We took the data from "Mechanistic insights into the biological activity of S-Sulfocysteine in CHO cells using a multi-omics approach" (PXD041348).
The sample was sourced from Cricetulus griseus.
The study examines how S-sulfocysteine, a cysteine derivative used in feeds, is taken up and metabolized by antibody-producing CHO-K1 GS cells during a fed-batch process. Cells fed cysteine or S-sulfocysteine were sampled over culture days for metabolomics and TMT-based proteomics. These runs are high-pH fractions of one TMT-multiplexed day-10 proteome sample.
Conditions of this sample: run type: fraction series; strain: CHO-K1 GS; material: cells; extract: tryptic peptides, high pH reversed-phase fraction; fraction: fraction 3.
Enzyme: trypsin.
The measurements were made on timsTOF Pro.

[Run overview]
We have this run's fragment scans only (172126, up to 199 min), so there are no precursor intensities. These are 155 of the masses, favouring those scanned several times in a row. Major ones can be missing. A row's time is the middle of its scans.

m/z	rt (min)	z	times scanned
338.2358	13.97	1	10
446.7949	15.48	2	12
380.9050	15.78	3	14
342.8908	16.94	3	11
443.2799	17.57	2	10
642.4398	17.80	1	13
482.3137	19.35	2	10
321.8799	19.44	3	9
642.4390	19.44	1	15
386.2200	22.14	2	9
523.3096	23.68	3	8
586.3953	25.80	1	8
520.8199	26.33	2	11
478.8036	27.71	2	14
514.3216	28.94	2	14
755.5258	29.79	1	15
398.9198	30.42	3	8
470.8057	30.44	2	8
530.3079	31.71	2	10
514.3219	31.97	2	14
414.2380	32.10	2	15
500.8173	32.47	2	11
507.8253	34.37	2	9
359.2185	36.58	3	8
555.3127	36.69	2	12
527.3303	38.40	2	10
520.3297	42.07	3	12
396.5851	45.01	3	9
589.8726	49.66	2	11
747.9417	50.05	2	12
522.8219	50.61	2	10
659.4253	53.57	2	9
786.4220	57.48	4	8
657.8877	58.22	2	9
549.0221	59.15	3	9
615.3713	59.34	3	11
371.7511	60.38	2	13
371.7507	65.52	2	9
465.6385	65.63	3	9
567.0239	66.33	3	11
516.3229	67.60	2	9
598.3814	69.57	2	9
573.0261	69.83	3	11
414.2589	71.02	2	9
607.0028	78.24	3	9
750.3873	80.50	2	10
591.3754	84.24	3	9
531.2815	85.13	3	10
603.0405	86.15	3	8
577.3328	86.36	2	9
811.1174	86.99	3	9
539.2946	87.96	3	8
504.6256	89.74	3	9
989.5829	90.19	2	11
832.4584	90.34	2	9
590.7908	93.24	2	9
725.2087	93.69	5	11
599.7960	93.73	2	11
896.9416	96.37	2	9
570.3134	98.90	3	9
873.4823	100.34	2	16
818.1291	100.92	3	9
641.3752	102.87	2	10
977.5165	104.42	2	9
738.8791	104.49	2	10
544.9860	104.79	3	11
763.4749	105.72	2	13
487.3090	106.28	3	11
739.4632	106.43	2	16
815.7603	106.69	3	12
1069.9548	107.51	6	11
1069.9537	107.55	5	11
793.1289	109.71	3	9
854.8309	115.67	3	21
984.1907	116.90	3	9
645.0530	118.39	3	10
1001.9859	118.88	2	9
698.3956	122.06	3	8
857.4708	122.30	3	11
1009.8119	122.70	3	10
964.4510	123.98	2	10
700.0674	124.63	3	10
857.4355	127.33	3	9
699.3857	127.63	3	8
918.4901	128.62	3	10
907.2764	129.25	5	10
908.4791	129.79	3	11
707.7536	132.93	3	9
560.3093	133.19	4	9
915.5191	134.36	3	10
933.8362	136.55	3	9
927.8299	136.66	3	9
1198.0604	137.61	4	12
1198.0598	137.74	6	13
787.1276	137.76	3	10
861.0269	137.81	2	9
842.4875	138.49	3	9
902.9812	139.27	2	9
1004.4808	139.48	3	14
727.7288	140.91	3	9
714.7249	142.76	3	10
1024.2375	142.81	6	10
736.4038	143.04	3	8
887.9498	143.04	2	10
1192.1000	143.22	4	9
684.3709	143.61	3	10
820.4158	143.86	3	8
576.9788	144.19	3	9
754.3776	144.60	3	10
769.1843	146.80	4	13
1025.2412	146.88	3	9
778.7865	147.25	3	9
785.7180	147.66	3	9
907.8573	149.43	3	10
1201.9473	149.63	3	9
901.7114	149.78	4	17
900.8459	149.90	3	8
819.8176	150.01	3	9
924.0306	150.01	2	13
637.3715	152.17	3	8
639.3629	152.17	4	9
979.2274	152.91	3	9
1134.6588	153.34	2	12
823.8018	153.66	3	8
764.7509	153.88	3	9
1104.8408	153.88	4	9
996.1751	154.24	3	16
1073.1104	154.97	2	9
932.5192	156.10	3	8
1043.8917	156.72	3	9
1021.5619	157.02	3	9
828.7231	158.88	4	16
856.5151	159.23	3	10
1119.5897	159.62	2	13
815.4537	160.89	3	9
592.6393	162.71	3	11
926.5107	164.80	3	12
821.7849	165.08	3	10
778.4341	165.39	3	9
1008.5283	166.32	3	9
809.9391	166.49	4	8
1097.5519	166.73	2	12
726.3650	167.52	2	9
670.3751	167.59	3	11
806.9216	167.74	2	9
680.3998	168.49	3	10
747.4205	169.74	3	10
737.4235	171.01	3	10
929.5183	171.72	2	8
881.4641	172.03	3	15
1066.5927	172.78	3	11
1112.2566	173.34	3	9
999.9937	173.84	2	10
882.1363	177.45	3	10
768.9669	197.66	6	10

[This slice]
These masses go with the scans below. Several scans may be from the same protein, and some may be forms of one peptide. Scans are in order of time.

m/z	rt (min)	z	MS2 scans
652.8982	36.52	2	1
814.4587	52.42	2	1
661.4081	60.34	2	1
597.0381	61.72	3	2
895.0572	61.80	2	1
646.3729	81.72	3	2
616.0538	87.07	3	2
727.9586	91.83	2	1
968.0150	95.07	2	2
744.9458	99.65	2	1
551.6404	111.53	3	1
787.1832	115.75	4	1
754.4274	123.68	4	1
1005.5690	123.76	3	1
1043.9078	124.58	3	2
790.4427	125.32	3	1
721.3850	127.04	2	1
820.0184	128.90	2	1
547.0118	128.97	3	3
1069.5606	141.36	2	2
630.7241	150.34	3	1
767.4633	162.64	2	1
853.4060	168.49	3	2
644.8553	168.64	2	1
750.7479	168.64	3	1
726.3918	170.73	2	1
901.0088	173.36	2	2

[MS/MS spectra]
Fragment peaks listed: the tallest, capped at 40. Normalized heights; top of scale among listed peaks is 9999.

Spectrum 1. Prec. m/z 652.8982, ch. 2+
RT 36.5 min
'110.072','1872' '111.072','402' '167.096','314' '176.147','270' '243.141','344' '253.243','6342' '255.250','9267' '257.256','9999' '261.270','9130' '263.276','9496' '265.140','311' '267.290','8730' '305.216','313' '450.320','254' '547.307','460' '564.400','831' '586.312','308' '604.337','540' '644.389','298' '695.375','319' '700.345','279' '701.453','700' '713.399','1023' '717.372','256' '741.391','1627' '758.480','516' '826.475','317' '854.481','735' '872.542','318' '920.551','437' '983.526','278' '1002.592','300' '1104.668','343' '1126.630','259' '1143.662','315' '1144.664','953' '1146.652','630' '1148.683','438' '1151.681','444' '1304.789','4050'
Assignments: no ion series assigned
Rank 1: not identified

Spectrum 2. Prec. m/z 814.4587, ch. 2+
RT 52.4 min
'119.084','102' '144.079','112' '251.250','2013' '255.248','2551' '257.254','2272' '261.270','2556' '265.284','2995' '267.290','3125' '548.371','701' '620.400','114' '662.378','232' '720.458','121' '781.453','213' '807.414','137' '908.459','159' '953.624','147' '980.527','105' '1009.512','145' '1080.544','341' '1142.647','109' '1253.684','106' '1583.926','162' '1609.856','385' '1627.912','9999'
Assignments: 548.37 -> y2, 720.46 -> y4, 807.41 -> b6, 908.46 -> b7, 1009.51 -> b8, 1080.54 -> b9, 1627.91 -> parent
Rank 1: (tmtpro)-AGSASETTAPK(tmtpro) 0.90
Source protein: Fatty acid synthase (Fasn, G3GXD7)

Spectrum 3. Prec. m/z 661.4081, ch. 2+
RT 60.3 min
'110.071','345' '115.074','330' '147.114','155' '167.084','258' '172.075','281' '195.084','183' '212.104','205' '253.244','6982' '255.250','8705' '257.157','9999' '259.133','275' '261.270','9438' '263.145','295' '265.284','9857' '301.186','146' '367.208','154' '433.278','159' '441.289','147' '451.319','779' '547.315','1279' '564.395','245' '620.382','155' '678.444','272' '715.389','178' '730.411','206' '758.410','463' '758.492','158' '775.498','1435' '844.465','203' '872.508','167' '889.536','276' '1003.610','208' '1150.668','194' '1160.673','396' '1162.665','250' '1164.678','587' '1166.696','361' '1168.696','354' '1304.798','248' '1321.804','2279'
Assignments: 451.32 -> y1, 547.32 -> b3, 678.44 -> y3, 730.41 -> a5, 758.41 -> b5, 775.50 -> y4, 872.51 -> y5-NH3, 889.54 -> y5, 1321.80 -> parent
Rank 1: (tmtpro)-GANPNLK(tmtpro) 0.90
Source protein: Cyclin-dependent kinase 4 inhibitor C (Cdkn2c, G3GVX9)

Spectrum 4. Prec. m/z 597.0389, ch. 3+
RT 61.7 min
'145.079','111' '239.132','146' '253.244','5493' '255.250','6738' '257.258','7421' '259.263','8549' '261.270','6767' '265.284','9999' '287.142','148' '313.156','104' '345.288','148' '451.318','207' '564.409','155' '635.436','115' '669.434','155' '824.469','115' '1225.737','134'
Assignments: 451.32 -> y1, 564.41 -> y2, 635.44 -> y3
Rank 1: (tmtpro)-SK(tmtpro)NDTALK(tmtpro) 0.90
Source protein: Fatty acid synthase (Fasn, G3GXD7)

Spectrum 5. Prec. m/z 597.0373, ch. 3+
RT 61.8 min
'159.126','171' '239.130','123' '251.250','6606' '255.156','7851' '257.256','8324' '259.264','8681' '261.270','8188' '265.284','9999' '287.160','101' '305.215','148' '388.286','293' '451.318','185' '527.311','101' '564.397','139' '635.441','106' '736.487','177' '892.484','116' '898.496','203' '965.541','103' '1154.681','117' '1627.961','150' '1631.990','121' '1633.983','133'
Same precursor as scan 4 and at about the same time. Recurring here: that scan's y1, y2 and y3.
Assignments: 305.22 -> intact tag, 451.32 -> y1, 527.31 -> b4^2, 564.40 -> y2, 635.44 -> y3, 736.49 -> y4, 965.54 -> y6, 1154.68 -> b5
Rank 1: (tmtpro)-SK(tmtpro)NDTALK(tmtpro) 0.90
Source protein: Fatty acid synthase (Fasn, G3GXD7)

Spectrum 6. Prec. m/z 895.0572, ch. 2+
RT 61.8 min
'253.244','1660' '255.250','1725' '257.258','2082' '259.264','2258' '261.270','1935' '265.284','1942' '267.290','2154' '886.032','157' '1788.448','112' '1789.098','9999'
Assignments: 886.03 -> parent-H2O^2, 1789.10 -> parent
Rank 1: (tmtpro)-SK(tmtpro)NDTALK(tmtpro) 0.60
Source protein: Fatty acid synthase (Fasn, G3GXD7), if the peptide is right

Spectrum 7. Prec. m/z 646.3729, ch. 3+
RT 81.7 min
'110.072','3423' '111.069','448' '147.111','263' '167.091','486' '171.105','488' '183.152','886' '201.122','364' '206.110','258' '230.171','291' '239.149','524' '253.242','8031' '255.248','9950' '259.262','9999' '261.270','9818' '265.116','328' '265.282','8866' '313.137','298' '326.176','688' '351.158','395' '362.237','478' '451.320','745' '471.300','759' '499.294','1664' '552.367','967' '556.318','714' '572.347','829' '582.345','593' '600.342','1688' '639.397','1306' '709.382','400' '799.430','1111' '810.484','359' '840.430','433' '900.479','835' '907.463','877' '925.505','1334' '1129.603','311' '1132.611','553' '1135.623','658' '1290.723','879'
Assignments: no ion series assigned
Rank 1: no peptide assigned
A peptide near this m/z would explain some peaks: (tmtpro)-GHTPLDLTC(cam)STK(tmtpro) (3+), giving 451.32 -> y1, 499.29 -> b2, 552.37 -> y2, 600.34 -> b3, 639.40 -> y3, 799.43 -> y4, 810.48 -> b5, 900.48 -> y5, 925.51 -> b6

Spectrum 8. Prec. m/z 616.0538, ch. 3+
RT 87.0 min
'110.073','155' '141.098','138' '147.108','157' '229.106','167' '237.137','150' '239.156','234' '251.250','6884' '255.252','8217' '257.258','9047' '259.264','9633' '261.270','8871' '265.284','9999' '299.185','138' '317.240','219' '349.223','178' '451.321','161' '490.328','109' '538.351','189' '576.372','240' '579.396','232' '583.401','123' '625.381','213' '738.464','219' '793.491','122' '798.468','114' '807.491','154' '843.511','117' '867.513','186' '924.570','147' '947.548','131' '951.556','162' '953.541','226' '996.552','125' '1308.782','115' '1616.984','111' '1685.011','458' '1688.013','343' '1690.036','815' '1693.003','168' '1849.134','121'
Assignments: 451.32 -> y1, 490.33 -> b3^2, 538.35 -> y2, 625.38 -> y3, 738.46 -> y4, 867.51 -> y5, 996.55 -> y6, 1308.78 -> b6
Rank 1: (tmtpro)-K(tmtpro)LEELSSK(tmtpro) 0.90
Source protein: Fatty acid synthase (Fasn, G3GXD7)

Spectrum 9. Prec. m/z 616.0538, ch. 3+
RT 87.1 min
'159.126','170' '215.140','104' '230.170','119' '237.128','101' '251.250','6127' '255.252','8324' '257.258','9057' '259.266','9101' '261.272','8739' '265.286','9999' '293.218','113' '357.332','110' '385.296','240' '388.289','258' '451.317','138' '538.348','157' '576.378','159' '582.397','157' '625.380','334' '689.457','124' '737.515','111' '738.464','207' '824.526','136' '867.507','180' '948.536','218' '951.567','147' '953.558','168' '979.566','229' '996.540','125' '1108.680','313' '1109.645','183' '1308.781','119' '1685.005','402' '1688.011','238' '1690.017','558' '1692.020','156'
Same precursor as scan 8 and at about the same time. Recurring here: that scan's b6, y1, y2, y3, y4, y5 and y6.
Assignments: 451.32 -> y1, 538.35 -> y2, 625.38 -> y3, 737.52 -> b1, 738.46 -> y4, 867.51 -> y5, 996.54 -> y6, 1108.68 -> b4, 1308.78 -> b6
Rank 1: (tmtpro)-K(tmtpro)LEELSSK(tmtpro) 0.90
Source protein: Fatty acid synthase (Fasn, G3GXD7)

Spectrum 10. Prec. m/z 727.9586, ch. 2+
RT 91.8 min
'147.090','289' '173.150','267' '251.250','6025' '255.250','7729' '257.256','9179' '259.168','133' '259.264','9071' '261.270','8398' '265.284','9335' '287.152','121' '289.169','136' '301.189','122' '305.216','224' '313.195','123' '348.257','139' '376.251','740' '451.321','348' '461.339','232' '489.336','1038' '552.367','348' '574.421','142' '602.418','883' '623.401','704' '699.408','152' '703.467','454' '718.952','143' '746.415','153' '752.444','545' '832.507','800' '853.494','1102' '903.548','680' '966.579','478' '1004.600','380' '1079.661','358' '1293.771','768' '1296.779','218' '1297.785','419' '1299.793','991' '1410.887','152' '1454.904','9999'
Assignments: 305.22 -> intact tag, 348.26 -> a1, 376.25 -> b1, 451.32 -> y1, 461.34 -> a2, 489.34 -> b2, 552.37 -> y2, 574.42 -> a3, 602.42 -> b3, 623.40 -> y3, 703.47 -> b4, 718.95 -> parent-H2O^2, 752.44 -> y4, 832.51 -> b5, 853.49 -> y5, 903.55 -> b6, 966.58 -> y6, 1004.60 -> b7, 1079.66 -> y7, 1454.90 -> parent
Rank 1: (tmtpro)-ALITEATK(tmtpro) 0.90
Source protein: Fatty acid synthase (Fasn, G3GXD7)

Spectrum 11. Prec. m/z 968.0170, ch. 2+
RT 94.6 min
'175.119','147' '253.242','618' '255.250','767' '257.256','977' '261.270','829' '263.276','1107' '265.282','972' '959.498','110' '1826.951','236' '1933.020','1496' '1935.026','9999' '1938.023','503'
Assignments: 175.12 -> y1, 959.50 -> parent-NH3^2, 1935.03 -> parent
Rank 1: (tmtpro)-AMGTNDTVIGGTLPQR 0.60
Source protein: Fatty acid synthase (Fasn, G3GXD7), if the peptide is right

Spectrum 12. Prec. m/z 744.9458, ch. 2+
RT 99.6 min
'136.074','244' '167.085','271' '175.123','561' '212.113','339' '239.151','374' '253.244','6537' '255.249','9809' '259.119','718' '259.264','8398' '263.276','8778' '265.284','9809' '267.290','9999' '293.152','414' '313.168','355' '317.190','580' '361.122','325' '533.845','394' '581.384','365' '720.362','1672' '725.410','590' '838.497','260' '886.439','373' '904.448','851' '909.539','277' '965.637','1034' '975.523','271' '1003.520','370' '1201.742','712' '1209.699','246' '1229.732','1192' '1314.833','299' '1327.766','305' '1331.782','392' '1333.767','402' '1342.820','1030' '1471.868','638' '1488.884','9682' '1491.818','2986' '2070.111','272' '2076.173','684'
Assignments: no ion series assigned
Rank 1: no peptide assigned

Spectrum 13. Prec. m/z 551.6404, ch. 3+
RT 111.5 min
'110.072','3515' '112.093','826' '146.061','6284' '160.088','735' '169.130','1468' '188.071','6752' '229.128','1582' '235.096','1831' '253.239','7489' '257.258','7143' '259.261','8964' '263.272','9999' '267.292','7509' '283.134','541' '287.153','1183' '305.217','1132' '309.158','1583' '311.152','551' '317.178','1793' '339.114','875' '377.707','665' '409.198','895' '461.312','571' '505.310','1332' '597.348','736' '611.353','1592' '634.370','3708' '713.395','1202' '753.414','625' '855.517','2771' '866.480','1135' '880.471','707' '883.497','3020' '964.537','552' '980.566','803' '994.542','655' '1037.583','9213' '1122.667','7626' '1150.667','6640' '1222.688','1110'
Assignments: 110.07 -> H immonium, 461.31 -> b1, 611.35 -> b9^2, 713.40 -> b3, 866.48 -> b5-NH3, 883.50 -> b5, 980.57 -> b6, 1037.58 -> b7, 1122.67 -> a8, 1150.67 -> b8
Rank 1: (tmtpro)-RHDGLPGLAVQW 0.90
Source protein: Fatty acid synthase (Fasn, G3GXD7)

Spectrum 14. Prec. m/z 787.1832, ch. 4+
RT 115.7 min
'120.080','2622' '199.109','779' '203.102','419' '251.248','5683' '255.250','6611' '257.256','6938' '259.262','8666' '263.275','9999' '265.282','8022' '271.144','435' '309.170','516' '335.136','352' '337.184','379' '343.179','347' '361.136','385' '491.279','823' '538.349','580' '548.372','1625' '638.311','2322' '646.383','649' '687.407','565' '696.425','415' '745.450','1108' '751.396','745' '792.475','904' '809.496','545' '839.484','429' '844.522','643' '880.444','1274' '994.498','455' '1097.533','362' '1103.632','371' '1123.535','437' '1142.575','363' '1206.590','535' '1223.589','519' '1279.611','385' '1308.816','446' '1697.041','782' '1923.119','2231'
Assignments: 120.08 -> F immonium, 491.28 -> b2, 548.37 -> y2, 638.31 -> b3, 751.40 -> b4, 792.48 -> y8^2, 880.44 -> b5, 994.50 -> b6, 1223.59 -> b8, 1308.82 -> y6, 1697.04 -> y9, 1923.12 -> y11
Rank 1: (tmtpro)-DAM(ox)LENQTPELFQDVNK(tmtpro)PK(tmtpro) 0.99
Source protein: Fatty acid synthase (Fasn, G3GXD7)

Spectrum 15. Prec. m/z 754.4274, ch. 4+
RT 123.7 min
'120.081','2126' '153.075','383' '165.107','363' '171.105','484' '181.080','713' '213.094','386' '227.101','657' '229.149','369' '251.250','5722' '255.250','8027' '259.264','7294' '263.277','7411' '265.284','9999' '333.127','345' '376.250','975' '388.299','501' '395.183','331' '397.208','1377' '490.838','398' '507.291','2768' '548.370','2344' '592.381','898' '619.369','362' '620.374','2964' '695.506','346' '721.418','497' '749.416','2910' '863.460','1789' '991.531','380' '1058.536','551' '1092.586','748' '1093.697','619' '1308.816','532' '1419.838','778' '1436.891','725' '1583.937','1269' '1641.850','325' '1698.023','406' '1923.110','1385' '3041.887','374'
Against scan 14, this peptide measures about 131.02 Da lighter. Recurring here: scan 14's y2, y6 and y11. Moved by the same mass: that scan's b3 to 507.29 (b2 here), b4 to 620.37 (b3 here), b5 to 749.42 (b4 here), b6 to 863.46 (b5 here), b8 to 1092.59 (b7 here).
Assignments: 120.08 -> F immonium, 376.25 -> b1, 490.84 -> y3^2, 507.29 -> b2, 548.37 -> y2, 592.38 -> a3, 620.37 -> b3, 721.42 -> a4, 749.42 -> b4, 863.46 -> b5, 991.53 -> b6, 1092.59 -> b7, 1308.82 -> y6, 1419.84 -> y7-NH3, 1436.89 -> y7, 1583.94 -> y8, 1923.11 -> y11
Rank 1: (tmtpro)-AMLENQTPELFQDVNK(tmtpro)PK(tmtpro) 0.99
Source protein: Fatty acid synthase (Fasn, G3GXD7)

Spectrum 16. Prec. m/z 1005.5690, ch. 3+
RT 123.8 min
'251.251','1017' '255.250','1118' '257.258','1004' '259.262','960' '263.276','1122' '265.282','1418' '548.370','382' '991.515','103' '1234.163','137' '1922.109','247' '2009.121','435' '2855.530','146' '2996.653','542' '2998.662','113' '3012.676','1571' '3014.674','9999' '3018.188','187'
Assignments: 548.37 -> y2, 991.52 -> b6, 1234.16 -> b16^2, 3014.67 -> parent
Rank 1: (tmtpro)-AMLENQTPELFQDVNK(tmtpro)PK(tmtpro) 0.60
Source protein: Fatty acid synthase (Fasn, G3GXD7), if the peptide is right

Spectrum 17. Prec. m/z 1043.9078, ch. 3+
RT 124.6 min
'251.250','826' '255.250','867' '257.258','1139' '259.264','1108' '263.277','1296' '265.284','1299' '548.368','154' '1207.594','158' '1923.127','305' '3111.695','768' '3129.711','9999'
Compared with scan 14, the neutral mass is about 16.00 Da lighter. The peaks in common include scan 14's y2 and y11. Moved by the same mass: that scan's b8 to 1207.59.
Assignments: 548.37 -> y2, 1207.59 -> b8, 1923.13 -> y11, 3129.71 -> parent
Rank 1: (tmtpro)-DAMLENQTPELFQDVNK(tmtpro)PK(tmtpro) 0.60
Source protein: Fatty acid synthase (Fasn, G3GXD7), if the peptide is right

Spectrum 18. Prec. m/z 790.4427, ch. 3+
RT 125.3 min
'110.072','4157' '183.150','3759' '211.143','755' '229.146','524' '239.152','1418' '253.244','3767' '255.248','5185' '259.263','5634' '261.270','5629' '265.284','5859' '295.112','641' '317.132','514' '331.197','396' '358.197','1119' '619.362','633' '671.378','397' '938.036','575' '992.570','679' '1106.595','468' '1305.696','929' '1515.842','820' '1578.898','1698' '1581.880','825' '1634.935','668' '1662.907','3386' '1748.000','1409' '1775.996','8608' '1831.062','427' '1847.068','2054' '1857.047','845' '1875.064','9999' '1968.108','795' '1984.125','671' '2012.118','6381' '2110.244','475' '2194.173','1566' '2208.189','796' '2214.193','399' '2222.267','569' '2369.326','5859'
Assignments: no ion series assigned
Rank 1: unassigned

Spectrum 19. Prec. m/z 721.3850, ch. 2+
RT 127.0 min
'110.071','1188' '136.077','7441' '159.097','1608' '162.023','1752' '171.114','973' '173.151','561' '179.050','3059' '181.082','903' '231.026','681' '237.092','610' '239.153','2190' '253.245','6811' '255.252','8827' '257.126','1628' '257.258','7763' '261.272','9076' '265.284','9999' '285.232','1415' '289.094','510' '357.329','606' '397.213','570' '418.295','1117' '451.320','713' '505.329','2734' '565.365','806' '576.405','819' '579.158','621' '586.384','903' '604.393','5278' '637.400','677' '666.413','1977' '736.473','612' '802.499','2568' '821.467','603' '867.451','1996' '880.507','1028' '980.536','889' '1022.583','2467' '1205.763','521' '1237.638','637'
Assignments: 136.08 -> Y immonium, 179.05 -> y1, 289.09 -> y2-H2O, 418.30 -> b1, 505.33 -> b2, 576.41 -> a3, 586.38 -> b3-H2O, 604.39 -> b3, 802.50 -> b5, 1022.58 -> b7
Rank 1: (tmtpro)-LSVPTYGLQC(cam) 0.99
Source protein: Fatty acid synthase (Fasn, G3GXD7)

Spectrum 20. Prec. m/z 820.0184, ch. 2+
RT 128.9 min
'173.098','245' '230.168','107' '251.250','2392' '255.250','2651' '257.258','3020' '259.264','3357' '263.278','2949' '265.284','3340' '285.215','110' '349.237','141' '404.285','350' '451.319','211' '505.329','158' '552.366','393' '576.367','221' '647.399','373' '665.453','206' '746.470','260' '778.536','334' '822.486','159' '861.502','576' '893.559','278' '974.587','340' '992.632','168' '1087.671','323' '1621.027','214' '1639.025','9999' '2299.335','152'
Assignments: 404.29 -> b1, 451.32 -> y1, 505.33 -> b2, 552.37 -> y2, 576.37 -> b3, 647.40 -> b4, 665.45 -> y3, 746.47 -> b5, 778.54 -> y4, 861.50 -> b6, 893.56 -> y5, 974.59 -> b7, 992.63 -> y6, 1087.67 -> b8, 1639.03 -> parent
Rank 1: (tmtpro)-VTAAVDLITK(tmtpro) 0.90
Source protein: Fatty acid synthase (Fasn, G3GXD7)

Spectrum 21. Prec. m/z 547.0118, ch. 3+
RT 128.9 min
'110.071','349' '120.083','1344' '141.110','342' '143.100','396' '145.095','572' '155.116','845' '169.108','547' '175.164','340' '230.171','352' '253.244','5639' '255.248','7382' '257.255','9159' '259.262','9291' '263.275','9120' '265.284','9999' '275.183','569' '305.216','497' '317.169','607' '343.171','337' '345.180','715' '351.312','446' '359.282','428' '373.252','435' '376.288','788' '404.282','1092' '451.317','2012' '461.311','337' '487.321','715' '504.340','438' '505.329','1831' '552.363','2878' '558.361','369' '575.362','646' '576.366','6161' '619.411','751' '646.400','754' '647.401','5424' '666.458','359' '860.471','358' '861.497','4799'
The same neutral mass as scan 20, in a different charge state and at about the same time. Recurring here: scan 20's b1, b2, b3, b4, b6, y1 and y2.
Assignments: 305.22 -> intact tag, 376.29 -> a1, 404.28 -> b1, 451.32 -> y1, 487.32 -> b2-H2O, 505.33 -> b2, 552.36 -> y2, 558.36 -> b3-H2O, 576.37 -> b3, 619.41 -> a4, 647.40 -> b4, 861.50 -> b6
Rank 1: (tmtpro)-VTAAVDLITK(tmtpro) 0.99
Source protein: Fatty acid synthase (Fasn, G3GXD7)

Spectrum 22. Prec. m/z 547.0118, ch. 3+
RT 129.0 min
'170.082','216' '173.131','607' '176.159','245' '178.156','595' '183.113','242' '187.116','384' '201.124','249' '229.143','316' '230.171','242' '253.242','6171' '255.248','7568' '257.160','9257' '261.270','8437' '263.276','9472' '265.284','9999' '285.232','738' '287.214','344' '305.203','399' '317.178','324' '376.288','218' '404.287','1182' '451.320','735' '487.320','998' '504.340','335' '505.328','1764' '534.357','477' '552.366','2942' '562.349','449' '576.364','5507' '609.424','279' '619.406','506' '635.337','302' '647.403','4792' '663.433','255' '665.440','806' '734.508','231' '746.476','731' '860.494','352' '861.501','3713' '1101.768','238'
Same precursor as scan 21 and at about the same time. Shared peaks include scan 21's b1, b2, b3, b4, b6, y1 and y2.
Assignments: 376.29 -> a1, 404.29 -> b1, 451.32 -> y1, 487.32 -> b2-H2O, 505.33 -> b2, 534.36 -> y2-H2O, 552.37 -> y2, 576.36 -> b3, 619.41 -> a4, 647.40 -> b4, 665.44 -> y3, 746.48 -> b5, 861.50 -> b6
Rank 1: (tmtpro)-VTAAVDLITK(tmtpro) 0.99
Source protein: Fatty acid synthase (Fasn, G3GXD7)

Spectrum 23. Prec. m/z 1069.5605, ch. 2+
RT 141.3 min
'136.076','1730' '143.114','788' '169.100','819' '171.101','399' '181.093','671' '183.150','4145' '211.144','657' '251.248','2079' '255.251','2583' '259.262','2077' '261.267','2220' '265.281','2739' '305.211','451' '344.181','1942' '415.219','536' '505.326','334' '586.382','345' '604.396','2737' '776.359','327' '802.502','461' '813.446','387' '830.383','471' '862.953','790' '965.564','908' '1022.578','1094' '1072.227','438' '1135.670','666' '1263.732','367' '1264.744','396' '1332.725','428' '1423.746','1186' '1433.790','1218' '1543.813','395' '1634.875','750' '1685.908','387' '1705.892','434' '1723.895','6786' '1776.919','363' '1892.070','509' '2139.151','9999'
Against scan 19, this peptide measures about 696.35 Da heavier. Shared peaks include scan 19's b2, b3, b5 and b7.
Assignments: 136.08 -> Y immonium, 344.18 -> y3, 415.22 -> y4, 505.33 -> b2, 586.38 -> b3-H2O, 604.40 -> b3, 802.50 -> b5, 965.56 -> b6, 1022.58 -> b7, 1135.67 -> b8, 1263.73 -> b9, 1264.74 -> b9+i, 1423.75 -> b10, 1634.88 -> b12-H2O, 1705.89 -> b13-H2O, 1723.90 -> b13, 1776.92 -> b14-H2O
Rank 1: (tmtpro)-LSVPTYGLQC(cam)TQAAPLD 0.99
Source protein: Fatty acid synthase (Fasn, G3GXD7)

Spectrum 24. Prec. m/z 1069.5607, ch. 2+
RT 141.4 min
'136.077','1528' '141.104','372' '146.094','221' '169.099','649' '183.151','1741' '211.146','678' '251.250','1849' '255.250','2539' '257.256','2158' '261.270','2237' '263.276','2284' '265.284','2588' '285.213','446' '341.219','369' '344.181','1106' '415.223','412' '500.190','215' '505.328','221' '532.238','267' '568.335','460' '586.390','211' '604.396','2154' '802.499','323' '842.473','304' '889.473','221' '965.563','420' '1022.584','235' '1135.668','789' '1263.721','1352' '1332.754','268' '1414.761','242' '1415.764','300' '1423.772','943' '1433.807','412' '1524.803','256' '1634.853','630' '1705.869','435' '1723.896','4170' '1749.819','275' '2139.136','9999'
The same precursor as scan 23 and at about the same time. The peaks in common include scan 23's b5, b6, b7, b8, b9, b13, y3 and y4.
Assignments: 136.08 -> Y immonium, 344.18 -> y3, 415.22 -> y4, 505.33 -> b2, 586.39 -> b3-H2O, 604.40 -> b3, 802.50 -> b5, 965.56 -> b6, 1022.58 -> b7, 1135.67 -> b8, 1263.72 -> b9, 1524.80 -> b11, 1634.85 -> b12-H2O, 1723.90 -> b13
Rank 1: (tmtpro)-LSVPTYGLQC(cam)TQAAPLD 0.99
Source protein: Fatty acid synthase (Fasn, G3GXD7)

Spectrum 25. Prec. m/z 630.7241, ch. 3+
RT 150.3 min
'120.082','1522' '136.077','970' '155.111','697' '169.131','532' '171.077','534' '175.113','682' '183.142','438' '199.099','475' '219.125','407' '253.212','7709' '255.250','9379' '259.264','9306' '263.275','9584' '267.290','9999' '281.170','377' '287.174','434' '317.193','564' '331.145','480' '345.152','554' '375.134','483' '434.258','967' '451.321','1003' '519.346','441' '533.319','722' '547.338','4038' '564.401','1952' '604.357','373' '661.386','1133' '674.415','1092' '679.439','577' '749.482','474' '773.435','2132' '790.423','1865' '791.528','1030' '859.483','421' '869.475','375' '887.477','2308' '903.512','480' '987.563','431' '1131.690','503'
Assignments: 434.26 -> b1, 451.32 -> y1, 519.35 -> a2, 547.34 -> b2, 564.40 -> y2, 773.44 -> b4, 791.53 -> y4, 859.48 -> a5, 869.48 -> b5-H2O, 887.48 -> b5
Rank 1: (tmtpro)-ELPENVINILK(tmtpro) 0.99
Source protein: TBC domain-containing protein kinase-like protein (H671_1g1746, A0A061IQ33)

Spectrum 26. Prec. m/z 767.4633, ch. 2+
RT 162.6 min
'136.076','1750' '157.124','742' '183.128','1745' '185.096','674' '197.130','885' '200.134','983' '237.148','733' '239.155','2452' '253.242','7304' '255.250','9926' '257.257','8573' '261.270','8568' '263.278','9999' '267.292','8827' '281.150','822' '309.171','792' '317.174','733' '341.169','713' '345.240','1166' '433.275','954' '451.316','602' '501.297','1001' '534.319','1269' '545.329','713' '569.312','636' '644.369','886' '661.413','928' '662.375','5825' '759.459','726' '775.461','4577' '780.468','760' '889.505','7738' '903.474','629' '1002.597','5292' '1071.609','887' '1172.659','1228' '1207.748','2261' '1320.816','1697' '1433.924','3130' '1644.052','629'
Assignments: 433.28 -> b1, 534.32 -> b2, 644.37 -> b3-H2O, 662.38 -> b3, 759.46 -> y7, 775.46 -> b4, 889.51 -> b5, 1002.60 -> b6, 1071.61 -> b7-H2O, 1172.66 -> b8-H2O
Rank 1: (tmtpro)-QTQLNLSTLLV 0.99
Source protein: Fatty acid synthase (Fasn, G3GXD7)

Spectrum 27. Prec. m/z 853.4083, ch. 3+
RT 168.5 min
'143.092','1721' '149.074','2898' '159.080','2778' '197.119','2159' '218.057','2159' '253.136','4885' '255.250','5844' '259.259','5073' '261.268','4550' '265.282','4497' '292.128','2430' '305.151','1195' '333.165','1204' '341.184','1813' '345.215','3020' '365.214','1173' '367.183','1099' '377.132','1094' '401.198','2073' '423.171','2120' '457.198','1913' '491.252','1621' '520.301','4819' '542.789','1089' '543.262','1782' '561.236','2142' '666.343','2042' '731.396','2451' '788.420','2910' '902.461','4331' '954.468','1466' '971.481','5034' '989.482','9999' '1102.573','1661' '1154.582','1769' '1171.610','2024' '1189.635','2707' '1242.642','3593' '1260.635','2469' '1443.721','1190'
Assignments: no ion series assigned
Rank 1: unidentified

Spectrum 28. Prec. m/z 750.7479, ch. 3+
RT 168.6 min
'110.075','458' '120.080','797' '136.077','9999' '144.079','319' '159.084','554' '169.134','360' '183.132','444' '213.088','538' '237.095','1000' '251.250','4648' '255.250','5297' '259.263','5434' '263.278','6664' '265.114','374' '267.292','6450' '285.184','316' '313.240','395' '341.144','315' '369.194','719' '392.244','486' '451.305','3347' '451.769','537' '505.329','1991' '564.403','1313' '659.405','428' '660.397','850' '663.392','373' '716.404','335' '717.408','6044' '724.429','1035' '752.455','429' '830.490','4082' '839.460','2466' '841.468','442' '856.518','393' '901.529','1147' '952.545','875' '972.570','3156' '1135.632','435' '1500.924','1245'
Assignments: 136.08 -> Y immonium, 213.09 -> PD internal, 392.24 -> b1, 505.33 -> b2, 564.40 -> y2, 717.41 -> b4, 724.43 -> y3, 830.49 -> b5, 839.46 -> y4, 901.53 -> b6, 952.55 -> y5, 972.57 -> b7, 1135.63 -> b8
Rank 1: (tmtpro)-SIPDLAAYYIDC(cam)IK(tmtpro) 0.99
Source protein: Fatty acid synthase (Fasn, G3GXD7)

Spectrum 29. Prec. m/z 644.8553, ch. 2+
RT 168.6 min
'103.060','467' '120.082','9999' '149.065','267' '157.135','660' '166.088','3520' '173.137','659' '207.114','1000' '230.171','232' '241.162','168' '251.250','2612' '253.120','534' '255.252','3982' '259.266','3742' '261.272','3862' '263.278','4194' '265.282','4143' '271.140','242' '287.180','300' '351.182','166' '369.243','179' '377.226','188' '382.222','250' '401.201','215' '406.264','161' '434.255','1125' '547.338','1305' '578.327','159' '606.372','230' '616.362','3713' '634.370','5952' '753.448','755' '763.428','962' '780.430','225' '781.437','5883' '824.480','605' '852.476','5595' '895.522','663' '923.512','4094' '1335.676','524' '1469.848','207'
Assignments: 120.08 -> F immonium, 166.09 -> y1, 253.12 -> y2, 406.26 -> a1, 434.26 -> b1, 547.34 -> b2, 606.37 -> a3, 616.36 -> b3-H2O, 634.37 -> b3, 753.45 -> a4, 763.43 -> b4-H2O, 781.44 -> b4, 824.48 -> a5, 852.48 -> b5, 895.52 -> a6, 923.51 -> b6
Rank 1: (tmtpro)-ELSFAALSF 0.99
Source protein: Fatty acid synthase (Fasn, G3GXD7)

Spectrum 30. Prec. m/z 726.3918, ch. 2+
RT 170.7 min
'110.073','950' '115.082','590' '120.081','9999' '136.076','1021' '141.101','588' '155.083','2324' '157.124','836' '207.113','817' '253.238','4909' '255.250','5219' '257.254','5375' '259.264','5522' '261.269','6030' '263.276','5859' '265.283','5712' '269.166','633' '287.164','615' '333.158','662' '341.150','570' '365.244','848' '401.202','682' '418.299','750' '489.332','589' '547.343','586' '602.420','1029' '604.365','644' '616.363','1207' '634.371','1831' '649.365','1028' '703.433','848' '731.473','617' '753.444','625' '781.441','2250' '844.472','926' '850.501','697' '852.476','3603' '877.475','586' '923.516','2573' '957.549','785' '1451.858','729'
Relative to scan 29, this peptide measures about 163.07 Da heavier. Shared peaks include scan 29's b2, b3, b4, b5 and b6.
Assignments: 120.08 -> F immonium, 136.08 -> Y immonium, 547.34 -> b2, 616.36 -> b3-H2O, 634.37 -> b3, 753.44 -> a4, 781.44 -> b4, 852.48 -> b5, 923.52 -> b6
Rank 1: (tmtpro)-ELSFAALSFY 0.98
Source protein: Fatty acid synthase (Fasn, G3GXD7)

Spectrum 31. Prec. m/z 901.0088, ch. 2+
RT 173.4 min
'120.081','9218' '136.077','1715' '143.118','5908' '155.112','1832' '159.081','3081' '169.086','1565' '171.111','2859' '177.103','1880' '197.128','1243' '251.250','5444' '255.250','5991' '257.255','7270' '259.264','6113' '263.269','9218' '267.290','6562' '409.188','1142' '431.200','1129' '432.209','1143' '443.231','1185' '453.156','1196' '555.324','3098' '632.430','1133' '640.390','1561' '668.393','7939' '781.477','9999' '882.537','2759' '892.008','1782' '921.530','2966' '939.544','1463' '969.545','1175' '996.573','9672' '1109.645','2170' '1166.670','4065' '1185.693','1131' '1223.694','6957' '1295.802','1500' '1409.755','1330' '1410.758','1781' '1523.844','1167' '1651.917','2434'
Assignments: 120.08 -> F immonium, 136.08 -> Y immonium, 143.12 -> GL-CO internal, 171.11 -> GL internal, 640.39 -> a3, 668.39 -> b3, 781.48 -> b4, 882.54 -> b5, 892.01 -> parent-H2O^2, 921.53 -> b6-H2O, 939.54 -> b6, 996.57 -> b7, 1109.65 -> b8, 1166.67 -> b9, 1223.69 -> b10, 1409.76 -> y14, 1410.76 -> y14+i, 1651.92 -> b14-H2O
Rank 1: (tmtpro)-SYIITGGLGGFGLEL 0.99
Source protein: Fatty acid synthase (Fasn, G3GXD7)

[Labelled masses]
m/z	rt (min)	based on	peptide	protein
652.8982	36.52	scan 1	unknown	-
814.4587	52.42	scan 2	(tmtpro)-AGSASETTAPK(tmtpro)	Fasn
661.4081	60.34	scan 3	(tmtpro)-GANPNLK(tmtpro)	Cdkn2c
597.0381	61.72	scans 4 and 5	(tmtpro)-SK(tmtpro)NDTALK(tmtpro)	Fasn
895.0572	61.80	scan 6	(tmtpro)-SK(tmtpro)NDTALK(tmtpro) (uncertain)	Fasn, if the peptide is right
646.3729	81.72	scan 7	unknown	-
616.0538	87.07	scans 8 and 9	(tmtpro)-K(tmtpro)LEELSSK(tmtpro)	Fasn
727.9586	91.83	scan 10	(tmtpro)-ALITEATK(tmtpro)	Fasn
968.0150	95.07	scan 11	(tmtpro)-AMGTNDTVIGGTLPQR (uncertain)	Fasn, if the peptide is right
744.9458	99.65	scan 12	unknown	-
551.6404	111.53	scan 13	(tmtpro)-RHDGLPGLAVQW	Fasn
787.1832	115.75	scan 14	(tmtpro)-DAM(ox)LENQTPELFQDVNK(tmtpro)PK(tmtpro)	Fasn
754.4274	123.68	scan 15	(tmtpro)-AMLENQTPELFQDVNK(tmtpro)PK(tmtpro)	Fasn
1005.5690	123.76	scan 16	(tmtpro)-AMLENQTPELFQDVNK(tmtpro)PK(tmtpro) (uncertain)	Fasn, if the peptide is right
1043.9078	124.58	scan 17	(tmtpro)-DAMLENQTPELFQDVNK(tmtpro)PK(tmtpro) (uncertain)	Fasn, if the peptide is right
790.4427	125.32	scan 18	unknown	-
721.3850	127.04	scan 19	(tmtpro)-LSVPTYGLQC(cam)	Fasn
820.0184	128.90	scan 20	(tmtpro)-VTAAVDLITK(tmtpro)	Fasn
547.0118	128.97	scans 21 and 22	(tmtpro)-VTAAVDLITK(tmtpro)	Fasn
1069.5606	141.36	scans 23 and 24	(tmtpro)-LSVPTYGLQC(cam)TQAAPLD	Fasn
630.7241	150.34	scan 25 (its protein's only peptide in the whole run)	(tmtpro)-ELPENVINILK(tmtpro)	TBC domain-containing protein kinase-like protein (A0A061IQ33) (rests on one peptide)
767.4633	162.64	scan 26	(tmtpro)-QTQLNLSTLLV	Fasn
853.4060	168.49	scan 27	unknown	-
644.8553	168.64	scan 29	(tmtpro)-ELSFAALSF	Fasn
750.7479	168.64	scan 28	(tmtpro)-SIPDLAAYYIDC(cam)IK(tmtpro)	Fasn
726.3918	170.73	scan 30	(tmtpro)-ELSFAALSFY	Fasn
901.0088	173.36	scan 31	(tmtpro)-SYIITGGLGGFGLEL	Fasn

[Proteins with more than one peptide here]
- Scans 2, 4, 5, 8, 9, 10, 13, 14, 15, 19, 20, 21, 22, 23, 24, 26, 28, 29, 30 and 31: 15 peptides of Fatty acid synthase (Fasn, G3GXD7). These scans cover residues 1878-1892, 1946-1953, 1969-1987, 2041-2052, 2179-2216, 2256-2286, 2389-2398 and 2407-2416 of its 2503 residues. Scans 6, 11, 16 and 17 may belong here too.